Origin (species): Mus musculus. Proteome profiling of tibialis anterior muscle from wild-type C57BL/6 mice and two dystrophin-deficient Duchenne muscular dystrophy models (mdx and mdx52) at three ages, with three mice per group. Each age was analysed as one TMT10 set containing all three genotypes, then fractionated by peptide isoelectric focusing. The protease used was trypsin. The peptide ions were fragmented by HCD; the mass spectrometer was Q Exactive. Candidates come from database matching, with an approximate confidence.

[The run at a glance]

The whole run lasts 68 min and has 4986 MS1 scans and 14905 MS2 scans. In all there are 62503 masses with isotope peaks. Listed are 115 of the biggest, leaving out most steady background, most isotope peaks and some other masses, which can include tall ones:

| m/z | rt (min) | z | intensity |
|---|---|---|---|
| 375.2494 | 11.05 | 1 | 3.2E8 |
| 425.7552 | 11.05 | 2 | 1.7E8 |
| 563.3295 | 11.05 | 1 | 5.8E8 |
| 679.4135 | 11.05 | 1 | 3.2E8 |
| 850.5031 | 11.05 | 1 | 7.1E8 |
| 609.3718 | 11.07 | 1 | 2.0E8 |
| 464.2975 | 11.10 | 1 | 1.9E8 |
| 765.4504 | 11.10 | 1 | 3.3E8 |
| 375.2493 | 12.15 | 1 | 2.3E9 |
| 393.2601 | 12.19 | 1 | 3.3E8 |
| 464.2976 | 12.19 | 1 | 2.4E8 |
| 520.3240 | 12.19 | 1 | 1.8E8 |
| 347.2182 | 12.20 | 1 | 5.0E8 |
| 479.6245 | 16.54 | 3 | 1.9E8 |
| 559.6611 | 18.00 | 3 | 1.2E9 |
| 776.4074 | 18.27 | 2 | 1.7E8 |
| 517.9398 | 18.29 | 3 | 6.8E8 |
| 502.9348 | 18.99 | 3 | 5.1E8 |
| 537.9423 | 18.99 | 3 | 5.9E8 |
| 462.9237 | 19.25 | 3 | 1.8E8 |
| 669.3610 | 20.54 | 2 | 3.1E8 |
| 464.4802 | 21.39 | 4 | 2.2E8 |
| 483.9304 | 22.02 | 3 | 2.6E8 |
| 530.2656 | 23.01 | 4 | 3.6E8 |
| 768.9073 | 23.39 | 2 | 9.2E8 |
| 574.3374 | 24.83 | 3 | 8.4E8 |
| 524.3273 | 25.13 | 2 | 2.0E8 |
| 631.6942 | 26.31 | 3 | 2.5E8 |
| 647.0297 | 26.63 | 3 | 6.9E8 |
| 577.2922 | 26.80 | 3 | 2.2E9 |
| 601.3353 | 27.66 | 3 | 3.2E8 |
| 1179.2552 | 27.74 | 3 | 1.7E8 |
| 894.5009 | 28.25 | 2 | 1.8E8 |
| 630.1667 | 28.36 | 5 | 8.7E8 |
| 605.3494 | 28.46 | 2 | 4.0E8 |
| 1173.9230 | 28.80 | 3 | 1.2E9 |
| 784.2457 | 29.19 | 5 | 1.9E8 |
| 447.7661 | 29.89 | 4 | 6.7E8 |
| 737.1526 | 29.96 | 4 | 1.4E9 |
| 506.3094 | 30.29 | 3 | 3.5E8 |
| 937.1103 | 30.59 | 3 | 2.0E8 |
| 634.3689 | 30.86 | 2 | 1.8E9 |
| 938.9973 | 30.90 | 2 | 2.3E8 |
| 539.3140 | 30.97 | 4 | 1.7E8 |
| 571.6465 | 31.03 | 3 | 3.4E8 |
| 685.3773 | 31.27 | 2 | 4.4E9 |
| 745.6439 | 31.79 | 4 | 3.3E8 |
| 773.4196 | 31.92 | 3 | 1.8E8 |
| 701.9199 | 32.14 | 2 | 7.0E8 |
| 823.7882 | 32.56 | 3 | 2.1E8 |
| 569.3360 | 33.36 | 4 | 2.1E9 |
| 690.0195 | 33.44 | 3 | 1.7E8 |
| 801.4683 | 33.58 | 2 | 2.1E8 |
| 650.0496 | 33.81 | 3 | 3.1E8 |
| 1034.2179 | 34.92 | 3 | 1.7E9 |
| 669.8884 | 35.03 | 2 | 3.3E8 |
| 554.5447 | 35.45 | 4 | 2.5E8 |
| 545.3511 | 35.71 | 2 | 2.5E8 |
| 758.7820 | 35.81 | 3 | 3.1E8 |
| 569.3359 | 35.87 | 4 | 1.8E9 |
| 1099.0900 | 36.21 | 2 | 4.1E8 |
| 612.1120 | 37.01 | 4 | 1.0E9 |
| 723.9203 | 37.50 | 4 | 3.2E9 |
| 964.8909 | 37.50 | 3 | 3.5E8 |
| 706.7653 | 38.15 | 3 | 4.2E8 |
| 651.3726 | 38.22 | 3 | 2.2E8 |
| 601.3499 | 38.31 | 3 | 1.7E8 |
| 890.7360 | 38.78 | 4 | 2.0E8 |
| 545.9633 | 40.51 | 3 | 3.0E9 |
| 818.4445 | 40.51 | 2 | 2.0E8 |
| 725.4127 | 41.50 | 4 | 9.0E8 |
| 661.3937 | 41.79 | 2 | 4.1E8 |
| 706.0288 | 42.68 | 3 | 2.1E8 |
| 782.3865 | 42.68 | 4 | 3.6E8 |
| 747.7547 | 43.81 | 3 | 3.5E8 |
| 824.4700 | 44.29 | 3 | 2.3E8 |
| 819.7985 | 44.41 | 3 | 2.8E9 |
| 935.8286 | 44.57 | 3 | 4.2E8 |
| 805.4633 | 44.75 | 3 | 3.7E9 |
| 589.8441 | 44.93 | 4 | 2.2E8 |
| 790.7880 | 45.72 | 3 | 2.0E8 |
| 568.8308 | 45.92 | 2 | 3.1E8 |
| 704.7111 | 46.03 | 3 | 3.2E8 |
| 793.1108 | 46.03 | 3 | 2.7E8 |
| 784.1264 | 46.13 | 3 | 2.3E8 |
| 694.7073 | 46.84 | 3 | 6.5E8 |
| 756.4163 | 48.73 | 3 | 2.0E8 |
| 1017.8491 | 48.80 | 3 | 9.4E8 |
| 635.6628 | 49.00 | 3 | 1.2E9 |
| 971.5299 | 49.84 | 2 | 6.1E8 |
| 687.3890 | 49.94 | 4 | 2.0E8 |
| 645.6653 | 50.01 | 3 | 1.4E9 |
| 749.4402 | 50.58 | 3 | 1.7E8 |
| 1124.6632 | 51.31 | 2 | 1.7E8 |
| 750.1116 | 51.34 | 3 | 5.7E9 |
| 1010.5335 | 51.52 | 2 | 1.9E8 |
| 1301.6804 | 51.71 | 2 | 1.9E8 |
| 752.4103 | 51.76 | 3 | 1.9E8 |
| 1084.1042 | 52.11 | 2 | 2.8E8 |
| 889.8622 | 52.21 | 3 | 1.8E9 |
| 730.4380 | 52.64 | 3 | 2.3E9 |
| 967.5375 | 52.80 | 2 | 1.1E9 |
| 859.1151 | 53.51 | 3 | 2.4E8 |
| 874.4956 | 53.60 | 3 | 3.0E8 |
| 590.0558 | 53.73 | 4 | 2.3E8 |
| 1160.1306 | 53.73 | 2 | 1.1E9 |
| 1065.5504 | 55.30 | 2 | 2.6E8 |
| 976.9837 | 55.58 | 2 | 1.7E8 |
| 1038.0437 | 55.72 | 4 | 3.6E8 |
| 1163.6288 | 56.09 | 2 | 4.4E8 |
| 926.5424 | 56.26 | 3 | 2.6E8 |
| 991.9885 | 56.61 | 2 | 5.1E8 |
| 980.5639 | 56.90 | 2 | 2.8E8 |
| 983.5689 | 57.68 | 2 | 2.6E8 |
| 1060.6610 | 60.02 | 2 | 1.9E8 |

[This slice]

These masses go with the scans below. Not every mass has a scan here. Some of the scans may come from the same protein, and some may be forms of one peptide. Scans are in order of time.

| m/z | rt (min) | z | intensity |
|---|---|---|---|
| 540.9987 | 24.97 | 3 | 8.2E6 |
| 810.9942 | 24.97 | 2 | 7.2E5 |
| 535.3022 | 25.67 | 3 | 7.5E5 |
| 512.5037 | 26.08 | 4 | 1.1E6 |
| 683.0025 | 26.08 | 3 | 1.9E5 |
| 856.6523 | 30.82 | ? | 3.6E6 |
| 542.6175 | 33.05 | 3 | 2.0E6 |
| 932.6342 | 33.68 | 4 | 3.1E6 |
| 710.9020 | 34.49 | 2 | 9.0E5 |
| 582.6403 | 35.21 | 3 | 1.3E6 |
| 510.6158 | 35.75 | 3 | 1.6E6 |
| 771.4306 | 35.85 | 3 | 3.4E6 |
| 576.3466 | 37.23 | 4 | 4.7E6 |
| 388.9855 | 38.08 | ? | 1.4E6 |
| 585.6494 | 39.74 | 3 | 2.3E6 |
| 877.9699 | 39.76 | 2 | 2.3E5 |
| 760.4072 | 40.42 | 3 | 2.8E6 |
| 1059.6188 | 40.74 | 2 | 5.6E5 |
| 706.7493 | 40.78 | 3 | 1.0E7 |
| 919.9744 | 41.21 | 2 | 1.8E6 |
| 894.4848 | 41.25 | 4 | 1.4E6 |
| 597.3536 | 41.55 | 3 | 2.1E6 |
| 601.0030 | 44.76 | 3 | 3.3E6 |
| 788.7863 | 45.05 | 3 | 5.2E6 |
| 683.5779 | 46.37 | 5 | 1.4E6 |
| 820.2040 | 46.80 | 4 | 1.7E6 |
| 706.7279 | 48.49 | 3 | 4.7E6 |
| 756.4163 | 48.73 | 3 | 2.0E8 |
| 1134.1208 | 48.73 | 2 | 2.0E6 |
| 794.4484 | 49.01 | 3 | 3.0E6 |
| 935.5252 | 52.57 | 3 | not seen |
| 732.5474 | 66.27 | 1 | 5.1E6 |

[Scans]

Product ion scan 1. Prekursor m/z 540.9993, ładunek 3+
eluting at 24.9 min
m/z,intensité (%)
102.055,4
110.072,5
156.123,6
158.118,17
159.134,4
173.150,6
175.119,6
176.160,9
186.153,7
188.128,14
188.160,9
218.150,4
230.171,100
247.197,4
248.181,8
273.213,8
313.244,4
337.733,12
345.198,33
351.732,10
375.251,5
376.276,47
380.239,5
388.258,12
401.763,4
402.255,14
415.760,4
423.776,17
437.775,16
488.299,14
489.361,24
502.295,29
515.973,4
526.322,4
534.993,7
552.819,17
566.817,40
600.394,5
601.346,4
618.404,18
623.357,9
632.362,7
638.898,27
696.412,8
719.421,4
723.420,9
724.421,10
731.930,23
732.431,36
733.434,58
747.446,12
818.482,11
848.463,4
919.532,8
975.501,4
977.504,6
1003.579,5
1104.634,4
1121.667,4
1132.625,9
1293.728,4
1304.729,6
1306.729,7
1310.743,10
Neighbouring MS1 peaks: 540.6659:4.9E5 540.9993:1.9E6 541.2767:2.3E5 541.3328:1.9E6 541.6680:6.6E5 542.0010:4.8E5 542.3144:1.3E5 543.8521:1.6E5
Matched peaks:
- y1 +K[+229.1629], 376.276
- y2 +I, 489.361
- y3 +E, 618.404
- y4 +E, 747.446
- y5 +A, 818.482
- y6 +T, 919.532
- y7++ +K[+229.1629], 638.898
- b1 +[+229.1629]-D, 345.198
- b2++ +K[+229.1629], 351.732
- b3++ +T, 402.255
- b4++ +A, 437.775
- b5 +E, 1003.579
- b5++, 502.295
- b6 +E, 1132.625
- b6++, 566.817
- b7++ +I, 623.357
- y3-H2O, 600.394
- a6, 1104.634
- prec-H2O+++, 534.993
- imm. E, 102.055
- intact tag, 230.171
Proposed sequence: [+229.1629]-DK[+229.1629]TAEEIK[+229.1629] (99%)
Protein: ATP synthase mitochondrial F1 complex assembly factor 1 (Atpaf1, Q811I0)

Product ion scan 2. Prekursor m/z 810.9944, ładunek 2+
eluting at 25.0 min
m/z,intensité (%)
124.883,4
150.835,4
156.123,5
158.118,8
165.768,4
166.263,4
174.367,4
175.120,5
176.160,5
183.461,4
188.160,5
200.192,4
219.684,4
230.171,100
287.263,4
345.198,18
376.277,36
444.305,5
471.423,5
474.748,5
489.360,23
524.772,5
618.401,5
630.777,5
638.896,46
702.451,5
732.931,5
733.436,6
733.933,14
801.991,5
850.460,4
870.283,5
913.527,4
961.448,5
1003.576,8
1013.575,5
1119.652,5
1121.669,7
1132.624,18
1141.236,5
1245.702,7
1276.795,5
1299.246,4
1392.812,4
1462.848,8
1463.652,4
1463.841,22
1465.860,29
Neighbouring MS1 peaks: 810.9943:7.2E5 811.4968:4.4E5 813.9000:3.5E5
Same neutral mass as scan 1, at another charge and at about the same time. The peaks in common include scan 1's b1, b5, b6, y1, y2, y3 and y7++.
Matched peaks:
- y1 +K[+229.1629], 376.277
- y2 +I, 489.360
- y3 +E, 618.401
- y7, 1276.795
- y7++, 638.896
- b1 +[+229.1629]-D, 345.198
- b2 +K[+229.1629], 702.451
- b5 +TAE, 1003.576
- b6 +E, 1132.624
- b7 +I, 1245.702
- prec-H2O++, 801.991
- intact tag, 230.171
Proposed sequence: [+229.1629]-DK[+229.1629]TAEEIK[+229.1629] (95%)
Protein: ATP synthase mitochondrial F1 complex assembly factor 1 (Atpaf1, Q811I0)

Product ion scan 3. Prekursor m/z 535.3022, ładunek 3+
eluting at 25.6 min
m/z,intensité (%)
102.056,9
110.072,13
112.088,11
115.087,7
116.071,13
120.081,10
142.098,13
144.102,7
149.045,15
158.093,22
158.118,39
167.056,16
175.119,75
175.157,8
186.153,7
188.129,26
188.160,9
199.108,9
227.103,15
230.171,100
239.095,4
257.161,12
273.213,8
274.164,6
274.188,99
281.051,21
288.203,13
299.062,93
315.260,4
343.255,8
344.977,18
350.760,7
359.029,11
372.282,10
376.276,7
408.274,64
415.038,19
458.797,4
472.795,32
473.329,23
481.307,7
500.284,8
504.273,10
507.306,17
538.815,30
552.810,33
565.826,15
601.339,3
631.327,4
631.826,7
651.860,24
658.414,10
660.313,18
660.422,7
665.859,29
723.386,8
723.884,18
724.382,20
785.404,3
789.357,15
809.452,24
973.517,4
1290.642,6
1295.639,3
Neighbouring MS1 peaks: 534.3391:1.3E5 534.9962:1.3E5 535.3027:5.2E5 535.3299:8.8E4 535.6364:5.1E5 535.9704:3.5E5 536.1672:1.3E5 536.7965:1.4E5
Matched peaks:
- y1 +R, 175.119
- y2 +V, 274.188
- y4 +PE, 500.284
- y5 +C[+57.0215], 660.313
- y6 +E, 789.357
- y8++ +K[+229.1629]D, 631.327
- b1 +[+229.1629]-L, 343.255
- b2++ +K[+229.1629], 350.760
- b3++ +D, 408.274
- b4++ +E, 472.795
- b5++ +C[+57.0215], 552.810
- b6++ +P, 601.339
- b7++ +E, 665.859
- y1-NH3, 158.093
- y2-NH3, 257.161
- a1, 315.260
- imm. E, 102.056
- imm. R-NH3, 112.088
- intact tag, 230.171
Proposed sequence: [+229.1629]-LK[+229.1629]DEC[+57.0215]PEVR (99%)
Protein: Serine/threonine-protein phosphatase 2A 65 kDa regulatory subunit A alpha isoform (Ppp2r1a, Q76MZ3) (or a close relative)

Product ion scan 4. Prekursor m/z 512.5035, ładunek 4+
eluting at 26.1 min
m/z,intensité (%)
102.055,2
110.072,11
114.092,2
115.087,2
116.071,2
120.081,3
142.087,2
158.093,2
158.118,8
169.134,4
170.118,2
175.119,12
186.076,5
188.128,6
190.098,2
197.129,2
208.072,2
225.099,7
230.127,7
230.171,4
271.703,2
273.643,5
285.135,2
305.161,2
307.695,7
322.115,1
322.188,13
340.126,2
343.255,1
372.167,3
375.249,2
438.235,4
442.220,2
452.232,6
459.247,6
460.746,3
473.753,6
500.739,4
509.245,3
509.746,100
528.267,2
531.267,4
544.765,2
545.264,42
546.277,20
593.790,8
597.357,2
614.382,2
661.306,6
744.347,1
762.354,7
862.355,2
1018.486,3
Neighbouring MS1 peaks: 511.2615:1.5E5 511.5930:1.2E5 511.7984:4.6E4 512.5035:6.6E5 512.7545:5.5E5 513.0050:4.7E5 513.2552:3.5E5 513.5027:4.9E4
Matched peaks:
- y1 +R, 175.119
- y2 +F, 322.188
- y3 +H, 459.247
- y3++, 230.127
- y4 +S, 546.277
- y4++, 273.643
- y5 +D, 661.306
- y6 +T, 762.354
- b1 +[+229.1629]-L, 343.255
- b3 +RD, 614.382
- b3++, 307.695
- b5++ +C[+57.0215]E, 452.232
- b6 +D, 1018.486
- b6++, 509.746
- b7++ +A, 545.264
- b8++ +P, 593.790
- y1-NH3, 158.093
- y2-NH3, 305.161
- y3-NH3, 442.220
- y4-H2O, 528.267
- y6-H2O, 744.347
- b3-NH3, 597.357
- b6-H2O++, 500.739
- PV-CO internal, 169.134
- PV internal, 197.129
- SH internal, 225.099
- HF internal, 285.135
- DSH-H2O internal, 322.115
- DSH internal, 340.126
- SHF internal, 372.167
- imm. E, 102.055
- imm. H, 110.072
- imm. F, 120.081
- intact tag, 230.171
Proposed sequence: [+229.1629]-LRDC[+57.0215]EDAPVTDSHFR (99%)
Protein: Cartilage intermediate layer protein 2 (Cilp2, D3Z7H8)

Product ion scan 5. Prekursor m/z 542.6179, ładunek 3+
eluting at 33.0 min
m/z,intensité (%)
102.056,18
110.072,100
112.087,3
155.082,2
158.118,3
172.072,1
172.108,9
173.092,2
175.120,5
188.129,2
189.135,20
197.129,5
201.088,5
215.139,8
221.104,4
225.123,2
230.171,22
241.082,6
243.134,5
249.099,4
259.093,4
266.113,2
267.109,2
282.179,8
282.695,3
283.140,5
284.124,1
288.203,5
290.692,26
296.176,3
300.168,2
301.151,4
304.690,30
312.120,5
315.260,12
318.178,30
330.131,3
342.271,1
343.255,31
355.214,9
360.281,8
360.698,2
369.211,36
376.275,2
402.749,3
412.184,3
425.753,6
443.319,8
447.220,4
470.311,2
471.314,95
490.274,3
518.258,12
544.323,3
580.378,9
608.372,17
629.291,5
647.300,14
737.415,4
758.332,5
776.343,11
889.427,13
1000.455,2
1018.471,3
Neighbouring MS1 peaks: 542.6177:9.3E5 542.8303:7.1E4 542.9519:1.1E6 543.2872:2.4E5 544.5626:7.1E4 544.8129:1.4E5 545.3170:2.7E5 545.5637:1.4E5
Matched peaks:
- y1 +R, 175.120
- y2 +E[+14.0157], 318.178
- y3 +E, 447.220
- y4 +A, 518.258
- y5 +E, 647.300
- y6 +E, 776.343
- y7 +L, 889.427
- y8 +E, 1018.471
- b1 +[+229.1629]-I, 343.255
- b2 +Q, 471.314
- b3 +H, 608.372
- b3++, 304.690
- b4 +E, 737.415
- b4++, 369.211
- b5++ +L, 425.753
- b6++ +E, 490.274
- y2-H2O, 300.168
- y2-NH3, 301.151
- y5-H2O, 629.291
- y6-H2O, 758.332
- y8-H2O, 1000.455
- b3-NH3++, 296.176
- b4-NH3++, 360.698
- a1, 315.260
- a2, 443.319
- a3, 580.378
- EA-CO internal, 173.092
- EA internal, 201.088
- EL-CO internal, 215.139
- EL-H2O internal, 225.123
- EE-H2O internal, 241.082
- EL internal, 243.134
- HE-H2O internal, 249.099
- EE internal, 259.093
- HE internal, 267.109
- EEA-H2O internal, 312.120
- EEA internal, 330.131
- imm. E, 102.056
- imm. H, 110.072
- imm. R-NH3, 112.087
- intact tag, 230.171
Proposed sequence: [+229.1629]-IQHELEEAEE[+14.0157]R (35%) or [+229.1629]-IQHELEEAEER[+14.0157] (30%) or [+229.1629]-LQHELEEAEER[+14.0157] (30%)
Protein: Myosin-4 (Myh4, Q5SX39) (or a close relative)

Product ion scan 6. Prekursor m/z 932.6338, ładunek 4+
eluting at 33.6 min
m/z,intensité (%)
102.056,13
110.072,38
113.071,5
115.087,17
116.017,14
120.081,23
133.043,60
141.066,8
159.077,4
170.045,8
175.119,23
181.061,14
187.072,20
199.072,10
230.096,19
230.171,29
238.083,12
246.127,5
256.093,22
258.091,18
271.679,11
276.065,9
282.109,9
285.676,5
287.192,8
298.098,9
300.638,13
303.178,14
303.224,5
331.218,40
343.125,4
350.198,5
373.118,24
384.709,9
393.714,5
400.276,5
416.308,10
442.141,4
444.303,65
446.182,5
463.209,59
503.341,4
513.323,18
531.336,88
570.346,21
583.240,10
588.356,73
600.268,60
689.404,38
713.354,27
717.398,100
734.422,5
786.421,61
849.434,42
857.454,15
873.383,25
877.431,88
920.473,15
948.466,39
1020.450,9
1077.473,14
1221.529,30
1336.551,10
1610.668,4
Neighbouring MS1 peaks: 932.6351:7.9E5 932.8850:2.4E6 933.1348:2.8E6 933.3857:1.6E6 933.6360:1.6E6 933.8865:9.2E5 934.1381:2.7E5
Matched peaks:
- y1 +R, 175.119
- y2 +Q, 303.178
- y3 +C[+57.0215], 463.209
- y4 +H, 600.268
- y4++, 300.638
- y5 +L, 713.354
- y6 +C[+57.0215], 873.383
- y7 +F, 1020.450
- y8 +G, 1077.473
- y10 +GS, 1221.529
- y11 +D, 1336.551
- b1 +[+229.1629]-T, 331.218
- b2 +L, 444.303
- b3 +S, 531.336
- b4 +G, 588.356
- b5 +E, 717.398
- b6 +C[+57.0215], 877.431
- b7 +A, 948.466
- y4-NH3, 583.240
- b3-H2O, 513.323
- b4-H2O, 570.346
- a1, 303.224
- a2, 416.308
- a3, 503.341
- a5, 689.404
- a6, 849.434
- a7, 920.473
- GE-CO internal, 159.077
- GE internal, 187.072
- PC[+57.0215]-CO internal, 230.096
- PC[+57.0215] internal, 258.091
- C[+57.0215]D internal, 276.065
- HC[+57.0215] internal, 298.098
- PC[+57.0215]D internal, 373.118
- imm. E, 102.056
- imm. H, 110.072
- imm. F, 120.081
- imm. C(cam), 133.043
- intact tag, 230.171
Proposed sequence: [+229.1629]-TLSGEC[+57.0215]APC[+57.0215]DC[+57.0215]NGNSHEC[+57.0215]LDGSGFC[+57.0215]LHC[+57.0215]QR (99%)
Protein: Laminin subunit alpha-4 (Lama4, P97927)

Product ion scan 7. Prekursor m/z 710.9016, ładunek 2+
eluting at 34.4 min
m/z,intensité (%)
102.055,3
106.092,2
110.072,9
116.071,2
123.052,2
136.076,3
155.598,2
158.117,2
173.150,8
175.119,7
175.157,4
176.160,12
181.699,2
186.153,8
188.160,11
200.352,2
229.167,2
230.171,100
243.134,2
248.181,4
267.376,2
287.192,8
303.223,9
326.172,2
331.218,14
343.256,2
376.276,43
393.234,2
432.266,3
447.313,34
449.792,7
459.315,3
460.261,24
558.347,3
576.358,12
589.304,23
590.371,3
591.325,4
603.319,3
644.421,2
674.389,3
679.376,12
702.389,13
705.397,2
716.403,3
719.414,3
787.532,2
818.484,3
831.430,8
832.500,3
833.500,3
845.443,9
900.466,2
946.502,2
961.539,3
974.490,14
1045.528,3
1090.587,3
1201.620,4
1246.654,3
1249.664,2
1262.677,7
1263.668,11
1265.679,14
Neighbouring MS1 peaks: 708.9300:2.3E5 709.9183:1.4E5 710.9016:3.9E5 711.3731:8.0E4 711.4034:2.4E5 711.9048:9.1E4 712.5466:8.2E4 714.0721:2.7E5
Matched peaks:
- y1 +K[+229.1629], 376.276
- y2 +A, 447.313
- y3 +E, 576.358
- y4 +E[+14.0157], 719.414
- y5 +L, 832.500
- y6 +E, 961.539
- y7 +E, 1090.587
- b1 +[+229.1629]-T, 331.218
- b2 +E, 460.261
- b3 +E, 589.304
- b4 +L, 702.389
- b5 +E[+14.0157], 845.443
- b6 +E, 974.490
- b7 +A, 1045.528
- y3-H2O, 558.347
- a1, 303.223
- a2, 432.266
- a4, 674.389
- EL internal, 243.134
- imm. E, 102.055
- intact tag, 230.171
Proposed sequence: [+229.1629]-TEELE[+14.0157]EAK[+229.1629] (80%) or [+229.1629]-TEE[+14.0157]LEEAK[+229.1629] (5%)
Too few site-determining ions to place the modification firmly.
Protein: Myosin-4 (Myh4, Q5SX39) (or a close relative)

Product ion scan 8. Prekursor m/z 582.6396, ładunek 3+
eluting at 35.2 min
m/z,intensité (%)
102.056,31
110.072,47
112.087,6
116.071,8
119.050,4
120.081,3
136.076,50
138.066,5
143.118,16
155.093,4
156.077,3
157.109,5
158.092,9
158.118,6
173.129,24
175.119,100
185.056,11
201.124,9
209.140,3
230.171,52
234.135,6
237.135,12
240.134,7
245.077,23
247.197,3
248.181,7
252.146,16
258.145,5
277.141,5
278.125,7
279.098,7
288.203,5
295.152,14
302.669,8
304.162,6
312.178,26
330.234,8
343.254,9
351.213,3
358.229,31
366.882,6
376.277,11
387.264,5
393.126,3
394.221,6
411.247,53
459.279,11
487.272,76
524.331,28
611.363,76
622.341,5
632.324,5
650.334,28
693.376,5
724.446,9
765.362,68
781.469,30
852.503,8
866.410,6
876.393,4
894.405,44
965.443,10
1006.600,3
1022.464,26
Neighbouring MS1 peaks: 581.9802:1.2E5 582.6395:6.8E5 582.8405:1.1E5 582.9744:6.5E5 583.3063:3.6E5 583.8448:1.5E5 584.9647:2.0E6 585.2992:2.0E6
Matched peaks:
- y1 +R, 175.119
- y2 +H, 312.178
- y3 +V, 411.247
- y4 +I, 524.331
- y5 +S, 611.363
- y6 +L, 724.446
- y7 +G, 781.469
- y8 +A, 852.503
- b1 +[+229.1629]-Q, 358.229
- b2 +E, 487.272
- b3 +Y, 650.334
- b4 +D, 765.362
- b5 +E, 894.405
- b6 +A, 965.443
- b7 +G, 1022.464
- y1-H2O, 157.109
- y1-NH3, 158.092
- y2-NH3, 295.152
- y3-NH3, 394.221
- b3-H2O, 632.324
- b5-H2O, 876.393
- a1, 330.234
- a2, 459.279
- a3, 622.341
- a5, 866.410
- LS-CO internal, 173.129
- LS internal, 201.124
- VH-CO internal, 209.140
- VH internal, 237.135
- GLS-H2O internal, 240.134
- DE internal, 245.077
- GLS internal, 258.145
- YD internal, 279.098
- imm. E, 102.056
- imm. H, 110.072
- imm. R-NH3, 112.087
- imm. Y, 136.076
- intact tag, 230.171
Proposed sequence: [+229.1629]-QEYDEAGLSIVHR (75%)

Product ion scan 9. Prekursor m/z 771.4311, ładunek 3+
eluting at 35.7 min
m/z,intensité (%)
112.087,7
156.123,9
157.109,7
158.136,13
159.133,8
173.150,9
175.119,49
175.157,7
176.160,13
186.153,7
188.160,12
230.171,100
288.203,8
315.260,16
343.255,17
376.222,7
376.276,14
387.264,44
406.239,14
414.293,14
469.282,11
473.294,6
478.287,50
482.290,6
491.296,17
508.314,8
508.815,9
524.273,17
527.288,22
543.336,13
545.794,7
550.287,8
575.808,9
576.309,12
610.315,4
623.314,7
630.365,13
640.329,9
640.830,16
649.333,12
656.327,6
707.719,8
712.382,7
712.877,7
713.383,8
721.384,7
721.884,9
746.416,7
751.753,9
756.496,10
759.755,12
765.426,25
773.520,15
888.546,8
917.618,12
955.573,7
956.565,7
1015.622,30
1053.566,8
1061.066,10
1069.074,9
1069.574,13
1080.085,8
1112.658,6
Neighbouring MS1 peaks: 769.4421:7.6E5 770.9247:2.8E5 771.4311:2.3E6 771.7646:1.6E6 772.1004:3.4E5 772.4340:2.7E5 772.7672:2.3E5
Matched peaks:
- y1 +R, 175.119
- y4 +QLK[+229.1629], 773.520
- y4++, 387.264
- y5 +D, 888.546
- y8++ +EE[+37.9469]I, 649.333
- b1 +[+229.1629]-I, 343.255
- b2 +A, 414.293
- b3 +E, 543.336
- b5 +K[+229.1629]D, 1015.622
- b5++, 508.314
- b7++ +EE[+37.9469], 656.327
- b8++ +I, 712.877
- y1-H2O, 157.109
- y4-NH3, 756.496
- y7-H2O++, 575.808
- y8-H2O++, 640.329
- y8-NH3++, 640.830
- b12-NH3++, 1061.066
- a1, 315.260
- prec-H2O+++, 765.426
- imm. R-NH3, 112.087
- intact tag, 230.171
- b5++ isotope, 508.815
- y7-H2O++ isotope, 576.309
- b8++ isotope, 713.383
Proposed sequence: [+229.1629]-IAEK[+229.1629]DEEIDQLK[+229.1629]R, carrying a calcium ion in place of two protons (+37.947 Da) at an undetermined site (90%)
Protein: Myosin-4 (Myh4, Q5SX39) (or a close relative)

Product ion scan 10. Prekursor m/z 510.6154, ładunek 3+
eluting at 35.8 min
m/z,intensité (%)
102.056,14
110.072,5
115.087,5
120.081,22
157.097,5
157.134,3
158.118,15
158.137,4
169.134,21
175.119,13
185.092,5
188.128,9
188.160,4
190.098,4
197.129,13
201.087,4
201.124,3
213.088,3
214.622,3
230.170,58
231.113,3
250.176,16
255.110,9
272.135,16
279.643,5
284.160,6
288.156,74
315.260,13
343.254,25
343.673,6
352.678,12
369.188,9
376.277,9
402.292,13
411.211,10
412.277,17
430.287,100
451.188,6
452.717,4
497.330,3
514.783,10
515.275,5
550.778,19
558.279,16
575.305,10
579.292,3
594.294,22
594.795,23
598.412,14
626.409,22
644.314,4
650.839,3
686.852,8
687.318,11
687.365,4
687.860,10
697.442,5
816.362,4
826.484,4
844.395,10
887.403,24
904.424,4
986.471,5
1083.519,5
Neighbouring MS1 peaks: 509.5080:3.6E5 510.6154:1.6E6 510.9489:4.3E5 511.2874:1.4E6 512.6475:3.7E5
Matched peaks:
- y1 +R, 175.119
- y2 +D[-18.0106], 272.135
- y3++ +R, 214.622
- y4 +F, 575.305
- y4++, 288.156
- y5++ +E, 352.678
- y7 +AE, 904.424
- y7++, 452.717
- y9++ +PV, 550.778
- y10++ +S, 594.294
- b1 +[+229.1629]-L, 343.254
- b2 +S, 430.287
- b4 +PV, 626.409
- b5 +A, 697.442
- b6 +E, 826.484
- y2-NH3, 255.110
- y3-NH3, 411.211
- y4-NH3, 558.279
- y4-NH3++, 279.643
- y5-NH3, 687.318
- y5-H2O++, 343.673
- y6-NH3, 816.362
- y7-NH3, 887.403
- y8-NH3, 986.471
- y9-NH3, 1083.519
- b2-H2O, 412.277
- a1, 315.260
- a2, 402.292
- a4, 598.412
- SP-CO internal, 157.097
- PV-CO internal, 169.134
- SP internal, 185.092
- PV internal, 197.129
- AE internal, 201.087
- SPV internal, 284.160
- imm. E, 102.056
- imm. F, 120.081
- intact tag, 230.170
- y10++ isotope, 594.795
Proposed sequence: [+229.1629]-LSPVAEEFRD[-18.0106]R (90%)
Protein: Apolipoprotein A-I (Apoa1, Q00623)

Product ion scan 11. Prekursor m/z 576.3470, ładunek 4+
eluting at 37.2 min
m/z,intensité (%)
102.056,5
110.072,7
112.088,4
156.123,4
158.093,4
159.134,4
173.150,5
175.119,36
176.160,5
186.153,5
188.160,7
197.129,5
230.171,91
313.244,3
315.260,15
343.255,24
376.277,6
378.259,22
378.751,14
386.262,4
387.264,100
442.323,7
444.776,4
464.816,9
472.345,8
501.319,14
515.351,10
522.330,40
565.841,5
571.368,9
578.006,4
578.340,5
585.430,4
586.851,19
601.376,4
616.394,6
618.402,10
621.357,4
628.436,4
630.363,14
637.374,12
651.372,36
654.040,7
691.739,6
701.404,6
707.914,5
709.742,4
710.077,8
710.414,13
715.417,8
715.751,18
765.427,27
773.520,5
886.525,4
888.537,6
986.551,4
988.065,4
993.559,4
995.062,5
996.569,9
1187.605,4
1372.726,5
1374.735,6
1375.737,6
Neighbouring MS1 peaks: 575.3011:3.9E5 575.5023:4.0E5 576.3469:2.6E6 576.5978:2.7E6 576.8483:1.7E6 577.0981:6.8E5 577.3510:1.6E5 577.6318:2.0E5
Matched peaks: no assignments
Proposed sequence: unassigned

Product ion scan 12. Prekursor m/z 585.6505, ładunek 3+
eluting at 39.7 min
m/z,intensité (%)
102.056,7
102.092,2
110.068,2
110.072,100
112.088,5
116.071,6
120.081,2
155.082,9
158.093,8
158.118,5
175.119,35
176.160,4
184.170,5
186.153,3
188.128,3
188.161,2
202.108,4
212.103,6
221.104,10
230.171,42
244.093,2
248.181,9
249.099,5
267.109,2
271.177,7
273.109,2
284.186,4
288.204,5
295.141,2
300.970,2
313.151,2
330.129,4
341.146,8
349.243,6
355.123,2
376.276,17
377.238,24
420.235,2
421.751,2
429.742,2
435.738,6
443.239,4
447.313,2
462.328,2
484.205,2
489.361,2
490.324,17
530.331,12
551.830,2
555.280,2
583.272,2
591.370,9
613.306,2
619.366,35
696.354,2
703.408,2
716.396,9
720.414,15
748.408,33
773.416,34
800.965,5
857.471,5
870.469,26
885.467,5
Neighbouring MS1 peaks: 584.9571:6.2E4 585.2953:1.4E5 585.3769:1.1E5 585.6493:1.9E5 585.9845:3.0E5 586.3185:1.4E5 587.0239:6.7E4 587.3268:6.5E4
Matched peaks:
- y1 +R, 175.119
- y2 +L, 288.204
- y4 +E[+14.0157]V, 530.331
- y6 +GE, 716.396
- y7 +G, 773.416
- y8 +P, 870.469
- y8++, 435.738
- b1 +[+229.1629]-F, 377.238
- b2 +L, 490.324
- b3 +E, 619.366
- b4 +E, 748.408
- b5 +H, 885.467
- b5++, 443.239
- b9++, 613.306
- y1-NH3, 158.093
- y2-NH3, 271.177
- a1, 349.243
- a2, 462.328
- a3, 591.370
- a4, 720.414
- a5, 857.471
- PG internal, 155.082
- PGG internal, 212.103
- GGE internal, 244.093
- EH-H2O internal, 249.099
- EH internal, 267.109
- EE[+14.0157] internal, 273.109
- GEE[+14.0157] internal, 330.129
- PGGE internal, 341.146
- PGGEE[+14.0157] internal, 484.205
- PGGEE[+14.0157]V internal, 583.272
- imm. E, 102.056
- imm. H, 110.072
- imm. R-NH3, 112.088
- imm. F, 120.081
- intact tag, 230.171
Proposed sequence: [+229.1629]-FLEEHPGGEE[+14.0157]VLR (85%)
Protein: Cytochrome b5 (Cyb5a, P56395)

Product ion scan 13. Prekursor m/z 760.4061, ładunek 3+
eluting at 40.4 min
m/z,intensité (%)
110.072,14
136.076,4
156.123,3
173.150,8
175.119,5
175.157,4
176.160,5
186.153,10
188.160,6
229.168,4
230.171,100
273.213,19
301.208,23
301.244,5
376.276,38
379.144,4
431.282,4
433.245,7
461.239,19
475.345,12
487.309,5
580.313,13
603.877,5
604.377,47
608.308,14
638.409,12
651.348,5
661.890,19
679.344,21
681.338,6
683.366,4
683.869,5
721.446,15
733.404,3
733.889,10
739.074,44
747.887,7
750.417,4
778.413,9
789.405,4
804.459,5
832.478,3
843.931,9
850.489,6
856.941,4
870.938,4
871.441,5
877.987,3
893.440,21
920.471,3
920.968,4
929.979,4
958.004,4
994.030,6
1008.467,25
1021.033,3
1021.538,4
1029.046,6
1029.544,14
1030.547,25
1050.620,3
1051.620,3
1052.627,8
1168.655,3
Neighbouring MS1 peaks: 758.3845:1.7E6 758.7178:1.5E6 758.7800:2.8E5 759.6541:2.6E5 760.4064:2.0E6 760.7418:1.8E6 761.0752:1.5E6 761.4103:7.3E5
Matched peaks:
- y1 +K[+229.1629], 376.276
- y2 +V, 475.345
- y3 +Y, 638.409
- b1 +[+229.1629]-A, 301.208
- b2 +C[+57.0215], 461.239
- b3 +F, 608.308
- b4 +A, 679.344
- b5 +V, 778.413
- b6 +D, 893.440
- b7 +D, 1008.467
- b8++ +K[+229.1629], 683.366
- b9++ +E, 747.887
- y4-CH4SO, 721.446
- y5-CH4SO, 850.489
- a1, 273.213
- a2, 433.245
- a3, 580.313
- a4, 651.348
- a5, 750.417
- prec-CH4SO+++, 739.074
- C[+57.0215]FA internal, 379.144
- imm. Y, 136.076
- intact tag, 230.171
- b8++ isotope, 683.869
Proposed sequence: [+229.1629]-AC[+57.0215]FAVDDK[+229.1629]EM[+15.9949]YVK[+229.1629] (99%)
Protein: a variant or close relative of Myosin-4 (Myh4, Q5SX39)

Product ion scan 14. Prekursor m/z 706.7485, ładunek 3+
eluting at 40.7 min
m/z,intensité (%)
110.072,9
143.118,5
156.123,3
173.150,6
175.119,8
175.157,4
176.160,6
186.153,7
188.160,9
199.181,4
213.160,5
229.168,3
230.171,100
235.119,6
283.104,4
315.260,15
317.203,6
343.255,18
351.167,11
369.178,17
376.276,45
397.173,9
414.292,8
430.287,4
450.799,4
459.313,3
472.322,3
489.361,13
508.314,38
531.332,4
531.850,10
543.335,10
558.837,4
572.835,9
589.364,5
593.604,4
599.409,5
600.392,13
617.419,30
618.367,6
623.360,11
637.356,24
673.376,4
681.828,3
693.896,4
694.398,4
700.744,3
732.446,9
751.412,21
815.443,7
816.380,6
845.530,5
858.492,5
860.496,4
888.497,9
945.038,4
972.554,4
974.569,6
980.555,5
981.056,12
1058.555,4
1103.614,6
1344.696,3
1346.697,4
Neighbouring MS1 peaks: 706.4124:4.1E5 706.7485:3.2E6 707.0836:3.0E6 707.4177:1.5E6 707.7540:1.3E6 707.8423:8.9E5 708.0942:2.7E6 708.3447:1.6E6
Against scan 9, this peptide measures about 194.05 Da lighter. Shared peaks include scan 9's b1, b2, b3 and b5++.
Matched peaks:
- y1 +K[+229.1629], 376.276
- y2 +L, 489.361
- y3 +Q, 617.419
- y4 +D, 732.446
- y5 +I, 845.530
- y6 +E, 974.569
- y7 +E, 1103.614
- y11++, 888.497
- b1 +[+229.1629]-I, 343.255
- b2 +A, 414.292
- b3 +E, 543.335
- b4++ +K[+229.1629], 450.799
- b5++ +D, 508.314
- b6++ +E, 572.835
- b7++ +E, 637.356
- b8++ +I, 693.896
- b9++ +D, 751.412
- b10++ +Q, 815.443
- y3-H2O, 599.409
- y3-NH3, 600.392
- a1, 315.260
- prec-H2O+++, 700.744
- AEK[+229.1629]D internal, 673.376
- intact tag, 230.171
- b8++ isotope, 694.398
Proposed sequence: [+229.1629]-IAEK[+229.1629]DEEIDQLK[+229.1629] (99%)
Protein: Myosin-4 (Myh4, Q5SX39) (or a close relative)

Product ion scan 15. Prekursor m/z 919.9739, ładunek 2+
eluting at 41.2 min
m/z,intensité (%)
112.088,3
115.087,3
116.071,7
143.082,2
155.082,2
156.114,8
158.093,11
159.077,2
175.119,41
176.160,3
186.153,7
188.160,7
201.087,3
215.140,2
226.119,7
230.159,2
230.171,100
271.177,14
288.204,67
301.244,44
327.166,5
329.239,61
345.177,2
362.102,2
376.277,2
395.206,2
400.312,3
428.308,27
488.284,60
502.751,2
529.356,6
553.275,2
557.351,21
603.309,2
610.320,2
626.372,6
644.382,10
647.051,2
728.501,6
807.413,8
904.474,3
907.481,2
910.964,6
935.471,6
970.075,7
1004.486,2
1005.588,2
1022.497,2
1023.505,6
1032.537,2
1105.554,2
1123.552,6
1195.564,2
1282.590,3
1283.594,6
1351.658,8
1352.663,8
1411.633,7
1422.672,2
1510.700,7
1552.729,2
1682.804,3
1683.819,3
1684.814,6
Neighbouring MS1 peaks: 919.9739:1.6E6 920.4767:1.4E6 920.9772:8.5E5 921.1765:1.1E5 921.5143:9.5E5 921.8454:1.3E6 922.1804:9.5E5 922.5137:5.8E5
Matched peaks:
- y1 +R, 175.119
- y2 +I, 288.204
- y4 +AE, 488.284
- y5 +D, 603.309
- y8 +STL, 904.474
- y9 +Q, 1032.537
- y10 +M[+31.9898], 1195.564
- y11 +S, 1282.590
- y12 +E, 1411.633
- y13 +V, 1510.700
- b1 +[+229.1629]-V, 329.239
- b2 +V, 428.308
- b3 +E, 557.351
- b4 +S, 644.382
- b5 +M[+31.9898], 807.413
- b6 +Q, 935.471
- b7 +S, 1022.497
- b8 +T, 1123.552
- b10 +LD, 1351.658
- y1-NH3, 158.093
- y2-NH3, 271.177
- b4-H2O, 626.372
- b7-H2O, 1004.486
- a1, 301.244
- a2, 400.312
- a3, 529.356
- a6, 907.481
- prec-H2O++, 910.964
- AE internal, 201.087
- TL internal, 215.140
- imm. R-NH3, 112.088
- intact tag, 230.171
- b10 isotope, 1352.663
Proposed sequence: [+229.1629]-VVESM[+31.9898]QSTLDAEIR (90%)
Protein: Myosin-4 (Myh4, Q5SX39) (or a close relative)

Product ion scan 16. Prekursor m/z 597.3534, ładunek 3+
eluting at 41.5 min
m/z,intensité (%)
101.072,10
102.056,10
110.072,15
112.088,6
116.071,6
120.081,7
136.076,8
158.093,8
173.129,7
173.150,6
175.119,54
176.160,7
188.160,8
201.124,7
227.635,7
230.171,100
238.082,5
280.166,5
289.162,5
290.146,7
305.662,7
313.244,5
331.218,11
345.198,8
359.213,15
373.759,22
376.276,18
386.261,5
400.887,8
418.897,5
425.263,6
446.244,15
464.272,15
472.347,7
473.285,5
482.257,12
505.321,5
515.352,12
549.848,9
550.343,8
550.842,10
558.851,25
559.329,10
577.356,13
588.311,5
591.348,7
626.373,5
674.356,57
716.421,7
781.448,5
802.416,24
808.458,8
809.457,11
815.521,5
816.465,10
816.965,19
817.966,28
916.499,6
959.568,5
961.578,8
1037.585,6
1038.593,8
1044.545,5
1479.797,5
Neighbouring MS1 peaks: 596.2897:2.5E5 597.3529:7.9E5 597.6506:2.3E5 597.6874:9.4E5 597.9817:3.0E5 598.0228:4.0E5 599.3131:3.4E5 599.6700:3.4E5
Matched peaks:
- y1 +R, 175.119
- y4++ +TLK[+229.1629], 373.759
- y7++ +QLE, 558.851
- y10++ +SLD, 716.421
- b1 +[+229.1629]-E, 359.213
- b2 +S, 446.244
- b3 +L, 559.329
- b4 +D, 674.356
- b5 +Q, 802.416
- b7 +LE, 1044.545
- y1-NH3, 158.093
- y2-NH3, 515.352
- y7-H2O++, 549.848
- y7-NH3++, 550.343
- a1, 331.218
- prec-H2O+++, 591.348
- imm. Q, 101.072
- imm. E, 102.056
- imm. R-NH3, 112.088
- intact tag, 230.171
- y7-NH3++ isotope, 550.842
Proposed sequence: [+229.1629]-ESLDQLETLK[+229.1629]R (99%)
Protein: Myosin-4 (Myh4, Q5SX39) (or a close relative)

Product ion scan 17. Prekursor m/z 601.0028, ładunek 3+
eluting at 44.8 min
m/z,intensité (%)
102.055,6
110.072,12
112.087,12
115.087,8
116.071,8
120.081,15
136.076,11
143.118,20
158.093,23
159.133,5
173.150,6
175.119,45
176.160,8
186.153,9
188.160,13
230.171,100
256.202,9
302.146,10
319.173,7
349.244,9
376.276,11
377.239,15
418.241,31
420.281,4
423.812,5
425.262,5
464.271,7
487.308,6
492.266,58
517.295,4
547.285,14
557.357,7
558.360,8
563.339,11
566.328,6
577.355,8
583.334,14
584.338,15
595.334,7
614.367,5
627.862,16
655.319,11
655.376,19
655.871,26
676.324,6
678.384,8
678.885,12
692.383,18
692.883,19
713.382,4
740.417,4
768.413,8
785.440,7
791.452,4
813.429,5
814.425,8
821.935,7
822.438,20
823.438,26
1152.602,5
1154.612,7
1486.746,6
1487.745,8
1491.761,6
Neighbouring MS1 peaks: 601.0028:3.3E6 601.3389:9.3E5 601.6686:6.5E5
Matched peaks:
- y1 +R, 175.119
- y3 +GS, 319.173
- y4 +V, 418.241
- y5 +E, 547.285
- y6 +E, 676.324
- y7++ +K[+229.1629], 517.295
- y9++ +YL, 655.376
- b1 +[+229.1629]-F, 377.239
- b2 +D, 492.266
- b4 +YL, 768.413
- b5++ +K[+229.1629], 563.339
- b6++ +E, 627.862
- b7++ +E, 692.383
- y1-NH3, 158.093
- y3-NH3, 302.146
- a1, 349.244
- a2, 464.271
- a4, 740.417
- K[+229.1629]E internal, 487.308
- imm. E, 102.055
- imm. R-NH3, 112.087
- imm. F, 120.081
- imm. Y, 136.076
- intact tag, 230.171
- y9++ isotope, 655.871
- b7++ isotope, 692.883
Proposed sequence: [+229.1629]-FDYLK[+229.1629]EEVGSR (99%)
Protein: Arginine-hydroxylase NDUFAF5, mitochondrial (Ndufaf5, A2APY7)

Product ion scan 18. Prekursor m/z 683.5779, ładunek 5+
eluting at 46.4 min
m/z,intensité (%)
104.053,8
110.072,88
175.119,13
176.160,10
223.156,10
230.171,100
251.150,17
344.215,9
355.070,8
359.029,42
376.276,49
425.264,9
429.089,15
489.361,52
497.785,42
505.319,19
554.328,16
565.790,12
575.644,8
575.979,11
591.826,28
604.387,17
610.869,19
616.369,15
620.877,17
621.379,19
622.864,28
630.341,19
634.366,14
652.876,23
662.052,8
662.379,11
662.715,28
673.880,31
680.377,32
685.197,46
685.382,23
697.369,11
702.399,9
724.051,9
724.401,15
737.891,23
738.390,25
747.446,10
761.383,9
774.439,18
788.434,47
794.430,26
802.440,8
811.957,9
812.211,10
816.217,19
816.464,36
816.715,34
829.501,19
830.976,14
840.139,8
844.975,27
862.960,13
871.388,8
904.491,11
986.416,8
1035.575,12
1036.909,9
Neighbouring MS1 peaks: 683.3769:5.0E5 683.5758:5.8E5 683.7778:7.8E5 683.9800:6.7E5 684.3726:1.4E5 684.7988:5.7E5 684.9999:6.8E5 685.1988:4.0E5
Matched peaks:
- y1 +K[+229.1629], 376.276
- y2 +L, 489.361
- y3 +D, 604.387
- y6 +GQD, 904.491
- y9++ +ALR, 622.864
- y10++ +D, 680.377
- y11++ +D, 737.891
- y12++ +L, 794.430
- y13++ +H, 862.960
- y13+++, 575.644
- b1 +[+229.1629]-N, 344.215
- b4 +TQG, 630.341
- b5 +M, 761.383
- b7++ +LK[+229.1629], 616.369
- b8++ +D, 673.880
- b9++ +T, 724.401
- b10++ +Q, 788.434
- b11++ +L, 844.975
- b14+++ +HLD, 685.382
- LH-CO internal, 223.156
- LH internal, 251.150
- K[+229.1629]DTQ internal, 702.399
- imm. M, 104.053
- imm. H, 110.072
- intact tag, 230.171
- y13+++ isotope, 575.979
- y11++ isotope, 738.390
Proposed sequence: [+229.1629]-NTQGMLK[+229.1629]DTQLHLDDALRGQDDLK[+229.1629] as its M+1 isotope (99%)
Protein: Myosin-4 (Myh4, Q5SX39)

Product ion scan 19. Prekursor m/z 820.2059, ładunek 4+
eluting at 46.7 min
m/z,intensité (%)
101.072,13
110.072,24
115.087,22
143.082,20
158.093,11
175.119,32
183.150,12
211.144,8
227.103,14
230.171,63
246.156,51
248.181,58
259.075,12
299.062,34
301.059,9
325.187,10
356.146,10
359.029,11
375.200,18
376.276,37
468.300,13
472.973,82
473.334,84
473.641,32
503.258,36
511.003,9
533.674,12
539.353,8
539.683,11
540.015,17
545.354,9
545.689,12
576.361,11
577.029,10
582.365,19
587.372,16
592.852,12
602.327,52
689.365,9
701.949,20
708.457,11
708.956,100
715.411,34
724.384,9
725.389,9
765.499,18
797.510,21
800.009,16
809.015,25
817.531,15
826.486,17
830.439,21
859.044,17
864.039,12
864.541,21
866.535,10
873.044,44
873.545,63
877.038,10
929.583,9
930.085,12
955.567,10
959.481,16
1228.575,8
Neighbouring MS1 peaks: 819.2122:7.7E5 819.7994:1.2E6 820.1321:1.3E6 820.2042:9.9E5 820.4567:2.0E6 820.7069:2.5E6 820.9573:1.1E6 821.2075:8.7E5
Matched peaks:
- y1 +R, 175.119
- y2 +A, 246.156
- y3 +E, 375.200
- y4 +Q, 503.258
- y5 +V, 602.327
- y6 +I, 715.411
- y7 +D, 830.439
- y8 +E, 959.481
- b6++, 708.956
- b6+++, 472.973
- b7++ +I, 765.499
- b8++ +S, 809.015
- b8+++, 539.683
- b9++ +Q, 873.044
- b9+++, 582.365
- b10++ +I, 929.583
- y1-NH3, 158.093
- y11-CH4SO, 1228.575
- b8-H2O++, 800.009
- b9-H2O++, 864.039
- imm. Q, 101.072
- intact tag, 230.171
- b8+++ isotope, 540.015
- b9-H2O++ isotope, 864.541
- b9++ isotope, 873.545
- b10++ isotope, 930.085
Proposed sequence: [+229.1629]-K[+229.1629]K[+229.1629]LE[+14.0157]TDISQIQGEM[+15.9949]EDIVQEAR (70%) or [+229.1629]-K[+229.1629]K[+229.1629]LETD[+14.0157]ISQIQGEM[+15.9949]EDIVQEAR (15%)
Too few site-determining ions to place the modification firmly.
Protein: Myosin-4 (Myh4, Q5SX39) (or a close relative)

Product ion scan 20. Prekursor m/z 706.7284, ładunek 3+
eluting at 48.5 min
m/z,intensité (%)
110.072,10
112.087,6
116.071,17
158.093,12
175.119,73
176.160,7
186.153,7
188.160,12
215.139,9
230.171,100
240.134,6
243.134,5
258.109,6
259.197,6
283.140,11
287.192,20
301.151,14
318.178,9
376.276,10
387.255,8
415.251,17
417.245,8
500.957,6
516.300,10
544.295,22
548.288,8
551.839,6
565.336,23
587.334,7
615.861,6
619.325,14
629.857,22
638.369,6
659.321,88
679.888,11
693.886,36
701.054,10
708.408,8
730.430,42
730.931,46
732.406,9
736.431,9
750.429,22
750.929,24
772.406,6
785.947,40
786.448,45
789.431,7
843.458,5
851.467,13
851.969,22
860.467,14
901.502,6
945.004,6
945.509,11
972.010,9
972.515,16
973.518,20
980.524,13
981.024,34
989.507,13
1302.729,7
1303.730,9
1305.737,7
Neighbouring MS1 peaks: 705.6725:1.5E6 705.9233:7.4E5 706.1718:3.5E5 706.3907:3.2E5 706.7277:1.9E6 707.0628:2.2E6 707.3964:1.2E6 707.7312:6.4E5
Matched peaks: no assignments
Proposed sequence: no reliable match

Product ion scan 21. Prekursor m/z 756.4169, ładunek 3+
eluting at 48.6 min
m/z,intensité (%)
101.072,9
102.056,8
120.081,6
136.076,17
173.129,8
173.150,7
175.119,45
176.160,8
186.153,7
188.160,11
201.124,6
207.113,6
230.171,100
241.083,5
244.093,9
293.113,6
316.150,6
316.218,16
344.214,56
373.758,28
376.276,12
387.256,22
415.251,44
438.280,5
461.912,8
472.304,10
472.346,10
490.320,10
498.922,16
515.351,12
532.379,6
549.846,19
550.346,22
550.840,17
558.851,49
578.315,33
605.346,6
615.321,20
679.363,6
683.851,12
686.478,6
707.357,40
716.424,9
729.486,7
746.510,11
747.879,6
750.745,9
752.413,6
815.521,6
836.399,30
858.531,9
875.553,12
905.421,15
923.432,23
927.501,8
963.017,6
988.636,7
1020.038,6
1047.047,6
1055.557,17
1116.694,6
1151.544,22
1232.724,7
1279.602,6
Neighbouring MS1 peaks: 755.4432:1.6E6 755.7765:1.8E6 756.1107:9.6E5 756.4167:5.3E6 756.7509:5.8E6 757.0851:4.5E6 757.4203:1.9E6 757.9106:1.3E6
Against scan 16, the neutral mass is about 477.19 Da heavier. The peaks in common include that scan's y1, y4++, y7++ and y10++. Shifted by that mass: scan 16's b1 to 836.399 (b5 here), b2 to 923.432 (b6 here), b4 to 1151.544 (b8 here), b5 to 1279.602 (b9 here).
Matched peaks:
- y1 +R, 175.119
- y2 +K[+229.1629], 532.379
- y4 +TL, 746.510
- y4++, 373.758
- y5 +E, 875.553
- y5++, 438.280
- y6 +L, 988.636
- y7 +Q, 1116.694
- y7++, 558.851
- y10++ +SLD, 716.424
- b1 +[+229.1629]-N, 344.214
- b2 +A, 415.251
- b3 +Y, 578.315
- b4 +E, 707.357
- b5 +E, 836.399
- b6 +S, 923.432
- b8 +LD, 1151.544
- b9 +Q, 1279.602
- y2-NH3, 515.351
- y4-NH3, 729.486
- y5-NH3, 858.531
- y7-H2O++, 549.846
- b6-H2O, 905.421
- a1, 316.218
- a2, 387.256
- a4, 679.363
- prec-NH3+++, 750.745
- SL-CO internal, 173.129
- SL internal, 201.124
- DQ internal, 244.093
- YE internal, 293.113
- SLD internal, 316.150
- imm. Q, 101.072
- imm. E, 102.056
- imm. Y, 136.076
- intact tag, 230.171
- y7-H2O++ isotope, 550.346
Proposed sequence: [+229.1629]-NAYEESLDQLETLK[+229.1629]R (99%)
Protein: Myosin-4 (Myh4, Q5SX39) (or a close relative)

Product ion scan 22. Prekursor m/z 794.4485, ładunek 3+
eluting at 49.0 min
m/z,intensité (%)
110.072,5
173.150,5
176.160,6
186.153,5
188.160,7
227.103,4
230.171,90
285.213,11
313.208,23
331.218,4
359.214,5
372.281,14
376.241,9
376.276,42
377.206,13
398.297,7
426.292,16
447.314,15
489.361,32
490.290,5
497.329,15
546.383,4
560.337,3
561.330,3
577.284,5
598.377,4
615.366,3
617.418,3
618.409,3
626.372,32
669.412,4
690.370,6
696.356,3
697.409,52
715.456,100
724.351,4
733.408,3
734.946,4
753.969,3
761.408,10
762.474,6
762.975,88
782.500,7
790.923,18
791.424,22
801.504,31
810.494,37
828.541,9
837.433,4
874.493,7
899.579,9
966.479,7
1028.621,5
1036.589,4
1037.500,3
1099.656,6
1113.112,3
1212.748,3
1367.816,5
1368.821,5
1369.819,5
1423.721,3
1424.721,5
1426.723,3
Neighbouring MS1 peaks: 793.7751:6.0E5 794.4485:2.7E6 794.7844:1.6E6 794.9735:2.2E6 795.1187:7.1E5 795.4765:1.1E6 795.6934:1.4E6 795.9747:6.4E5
Matched peaks:
- y1 +K[+229.1629], 376.276
- y2 +A, 447.314
- y3 +V, 546.383
- y4 +A, 617.418
- y6 +PS, 801.504
- b1 +[+229.1629]-E, 359.214
- b2 +W[+31.9898], 577.284
- b3 +F, 724.351
- b4 +L, 837.433
- b5 +E, 966.479
- b8++ +AAK[+229.1629], 733.408
- b9++ +D, 790.923
- a1, 331.218
- a3, 696.356
- intact tag, 230.171
- b9++ isotope, 791.424
Proposed sequence: [+229.1629]-EW[+31.9898]FLEAAK[+229.1629]DPSAVAK[+229.1629] (90%)
Protein: Glucose-6-phosphate isomerase (Gpi, P06745)

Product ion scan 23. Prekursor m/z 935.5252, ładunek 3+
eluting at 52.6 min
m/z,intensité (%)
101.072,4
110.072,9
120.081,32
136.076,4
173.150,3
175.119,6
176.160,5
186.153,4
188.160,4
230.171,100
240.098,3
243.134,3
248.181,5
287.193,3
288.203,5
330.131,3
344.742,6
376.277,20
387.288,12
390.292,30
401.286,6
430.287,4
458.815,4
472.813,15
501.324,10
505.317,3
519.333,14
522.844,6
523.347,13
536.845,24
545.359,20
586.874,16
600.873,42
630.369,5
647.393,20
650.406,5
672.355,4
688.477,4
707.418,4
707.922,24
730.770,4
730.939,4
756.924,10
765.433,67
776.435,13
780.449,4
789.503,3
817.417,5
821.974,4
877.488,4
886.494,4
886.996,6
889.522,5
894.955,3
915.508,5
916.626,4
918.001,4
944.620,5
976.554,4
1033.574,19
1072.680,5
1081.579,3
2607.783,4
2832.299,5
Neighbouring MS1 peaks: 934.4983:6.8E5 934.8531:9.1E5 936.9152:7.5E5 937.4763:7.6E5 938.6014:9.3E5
Matched peaks:
- y1 +K[+229.1629], 376.277
- y2 +E[+14.0157], 519.333
- y3 +Q, 647.393
- y4 +E, 776.435
- y5 +L, 889.522
- y6 +S, 976.554
- y7 +G, 1033.574
- b2 +[+229.1629]-TK[+229.1629], 688.477
- b2++, 344.742
- b3++ +L, 401.286
- b4 +E[+14.0157], 944.620
- b4++, 472.813
- b5 +Q, 1072.680
- b5++, 536.845
- b6++ +Q, 600.873
- b7++ +V, 650.406
- b8++ +D, 707.922
- b9++ +D, 765.433
- b10++ +L, 821.974
- b11++ +E, 886.494
- y2-H2O, 501.324
- y3-NH3, 630.369
- b9-NH3++, 756.924
- b11-H2O++, 877.488
- a4, 916.626
- LE internal, 243.134
- VDD internal, 330.131
- imm. Q, 101.072
- intact tag, 230.171
- b11++ isotope, 886.996
Proposed sequence: [+229.1629]-TK[+229.1629]LE[+14.0157]QQVDDLEGSLEQE[+14.0157]K[+229.1629] (90%)
Protein: Myosin-4 (Myh4, Q5SX39) (or a close relative)

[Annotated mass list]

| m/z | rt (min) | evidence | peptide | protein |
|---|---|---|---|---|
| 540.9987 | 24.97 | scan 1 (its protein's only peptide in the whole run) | [+229.1629]-DK[+229.1629]TAEEIK[+229.1629] | Atpaf1 (rests on one peptide) |
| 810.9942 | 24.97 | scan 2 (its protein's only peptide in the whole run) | [+229.1629]-DK[+229.1629]TAEEIK[+229.1629] | Atpaf1 (rests on one peptide) |
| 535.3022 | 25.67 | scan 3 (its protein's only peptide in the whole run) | [+229.1629]-LK[+229.1629]DEC[+57.0215]PEVR | Ppp2r1a (or a close relative) (rests on one peptide) |
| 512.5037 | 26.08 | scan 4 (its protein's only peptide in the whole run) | [+229.1629]-LRDC[+57.0215]EDAPVTDSHFR | Cilp2 (rests on one peptide) |
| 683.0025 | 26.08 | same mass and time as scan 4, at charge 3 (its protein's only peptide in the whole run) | [+229.1629]-LRDC[+57.0215]EDAPVTDSHFR | Cilp2 (rests on one peptide) |
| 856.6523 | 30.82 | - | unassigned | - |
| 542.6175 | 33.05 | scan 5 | [+229.1629]-IQHELEEAEE[+14.0157]R (site uncertain) | Myh4 (or a close relative) |
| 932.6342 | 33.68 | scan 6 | [+229.1629]-TLSGEC[+57.0215]APC[+57.0215]DC[+57.0215]NGNSHEC[+57.0215]LDGSGFC[+57.0215]LHC[+57.0215]QR | Lama4 |
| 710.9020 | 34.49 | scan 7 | [+229.1629]-TEELE[+14.0157]EAK[+229.1629] (site uncertain) | Myh4 (or a close relative) |
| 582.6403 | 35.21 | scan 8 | [+229.1629]-QEYDEAGLSIVHR (uncertain) | - |
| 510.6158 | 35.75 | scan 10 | [+229.1629]-LSPVAEEFRD[-18.0106]R | Apoa1 |
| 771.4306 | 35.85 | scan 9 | [+229.1629]-IAEK[+229.1629]DEEIDQLK[+229.1629]R with a calcium ion in place of two protons (+37.947 Da); the site is not settled | Myh4 (or a close relative) |
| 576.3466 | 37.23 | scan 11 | unassigned | - |
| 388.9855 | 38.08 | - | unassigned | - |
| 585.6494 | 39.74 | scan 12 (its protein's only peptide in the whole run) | [+229.1629]-FLEEHPGGEE[+14.0157]VLR | Cyb5a (rests on one peptide) |
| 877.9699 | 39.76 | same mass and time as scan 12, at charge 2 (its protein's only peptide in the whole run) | [+229.1629]-FLEEHPGGEE[+14.0157]VLR | Cyb5a (rests on one peptide) |
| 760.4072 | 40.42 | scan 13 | [+229.1629]-AC[+57.0215]FAVDDK[+229.1629]EM[+15.9949]YVK[+229.1629] | a variant or close relative of Myh4 |
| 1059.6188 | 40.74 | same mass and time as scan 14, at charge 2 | [+229.1629]-IAEK[+229.1629]DEEIDQLK[+229.1629] | Myh4 (or a close relative) |
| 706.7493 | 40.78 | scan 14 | [+229.1629]-IAEK[+229.1629]DEEIDQLK[+229.1629] | Myh4 (or a close relative) |
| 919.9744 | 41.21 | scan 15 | [+229.1629]-VVESM[+31.9898]QSTLDAEIR | Myh4 (or a close relative) |
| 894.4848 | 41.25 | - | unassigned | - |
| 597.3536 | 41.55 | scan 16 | [+229.1629]-ESLDQLETLK[+229.1629]R | Myh4 (or a close relative) |
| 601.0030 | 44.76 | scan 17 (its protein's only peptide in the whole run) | [+229.1629]-FDYLK[+229.1629]EEVGSR | Ndufaf5 (rests on one peptide) |
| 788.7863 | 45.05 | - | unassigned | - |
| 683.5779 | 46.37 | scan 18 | [+229.1629]-NTQGMLK[+229.1629]DTQLHLDDALRGQDDLK[+229.1629] as its M+1 isotope | Myh4 |
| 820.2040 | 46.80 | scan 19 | [+229.1629]-K[+229.1629]K[+229.1629]LE[+14.0157]TDISQIQGEM[+15.9949]EDIVQEAR (site uncertain) | Myh4 (or a close relative) |
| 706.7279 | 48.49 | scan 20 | unassigned | - |
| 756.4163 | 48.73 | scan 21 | [+229.1629]-NAYEESLDQLETLK[+229.1629]R | Myh4 (or a close relative) |
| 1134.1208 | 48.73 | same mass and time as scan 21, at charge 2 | [+229.1629]-NAYEESLDQLETLK[+229.1629]R | Myh4 (or a close relative) |
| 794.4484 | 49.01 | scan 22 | [+229.1629]-EW[+31.9898]FLEAAK[+229.1629]DPSAVAK[+229.1629] | Gpi |
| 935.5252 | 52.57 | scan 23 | [+229.1629]-TK[+229.1629]LE[+14.0157]QQVDDLEGSLEQE[+14.0157]K[+229.1629] | Myh4 (or a close relative) |
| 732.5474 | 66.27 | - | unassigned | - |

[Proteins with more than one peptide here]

- Scans 5, 7, 9, 13, 14, 15, 16, 18, 19, 21 and 23: 11 peptides of Myosin-4 (Myh4, Q5SX39) or of its close relatives.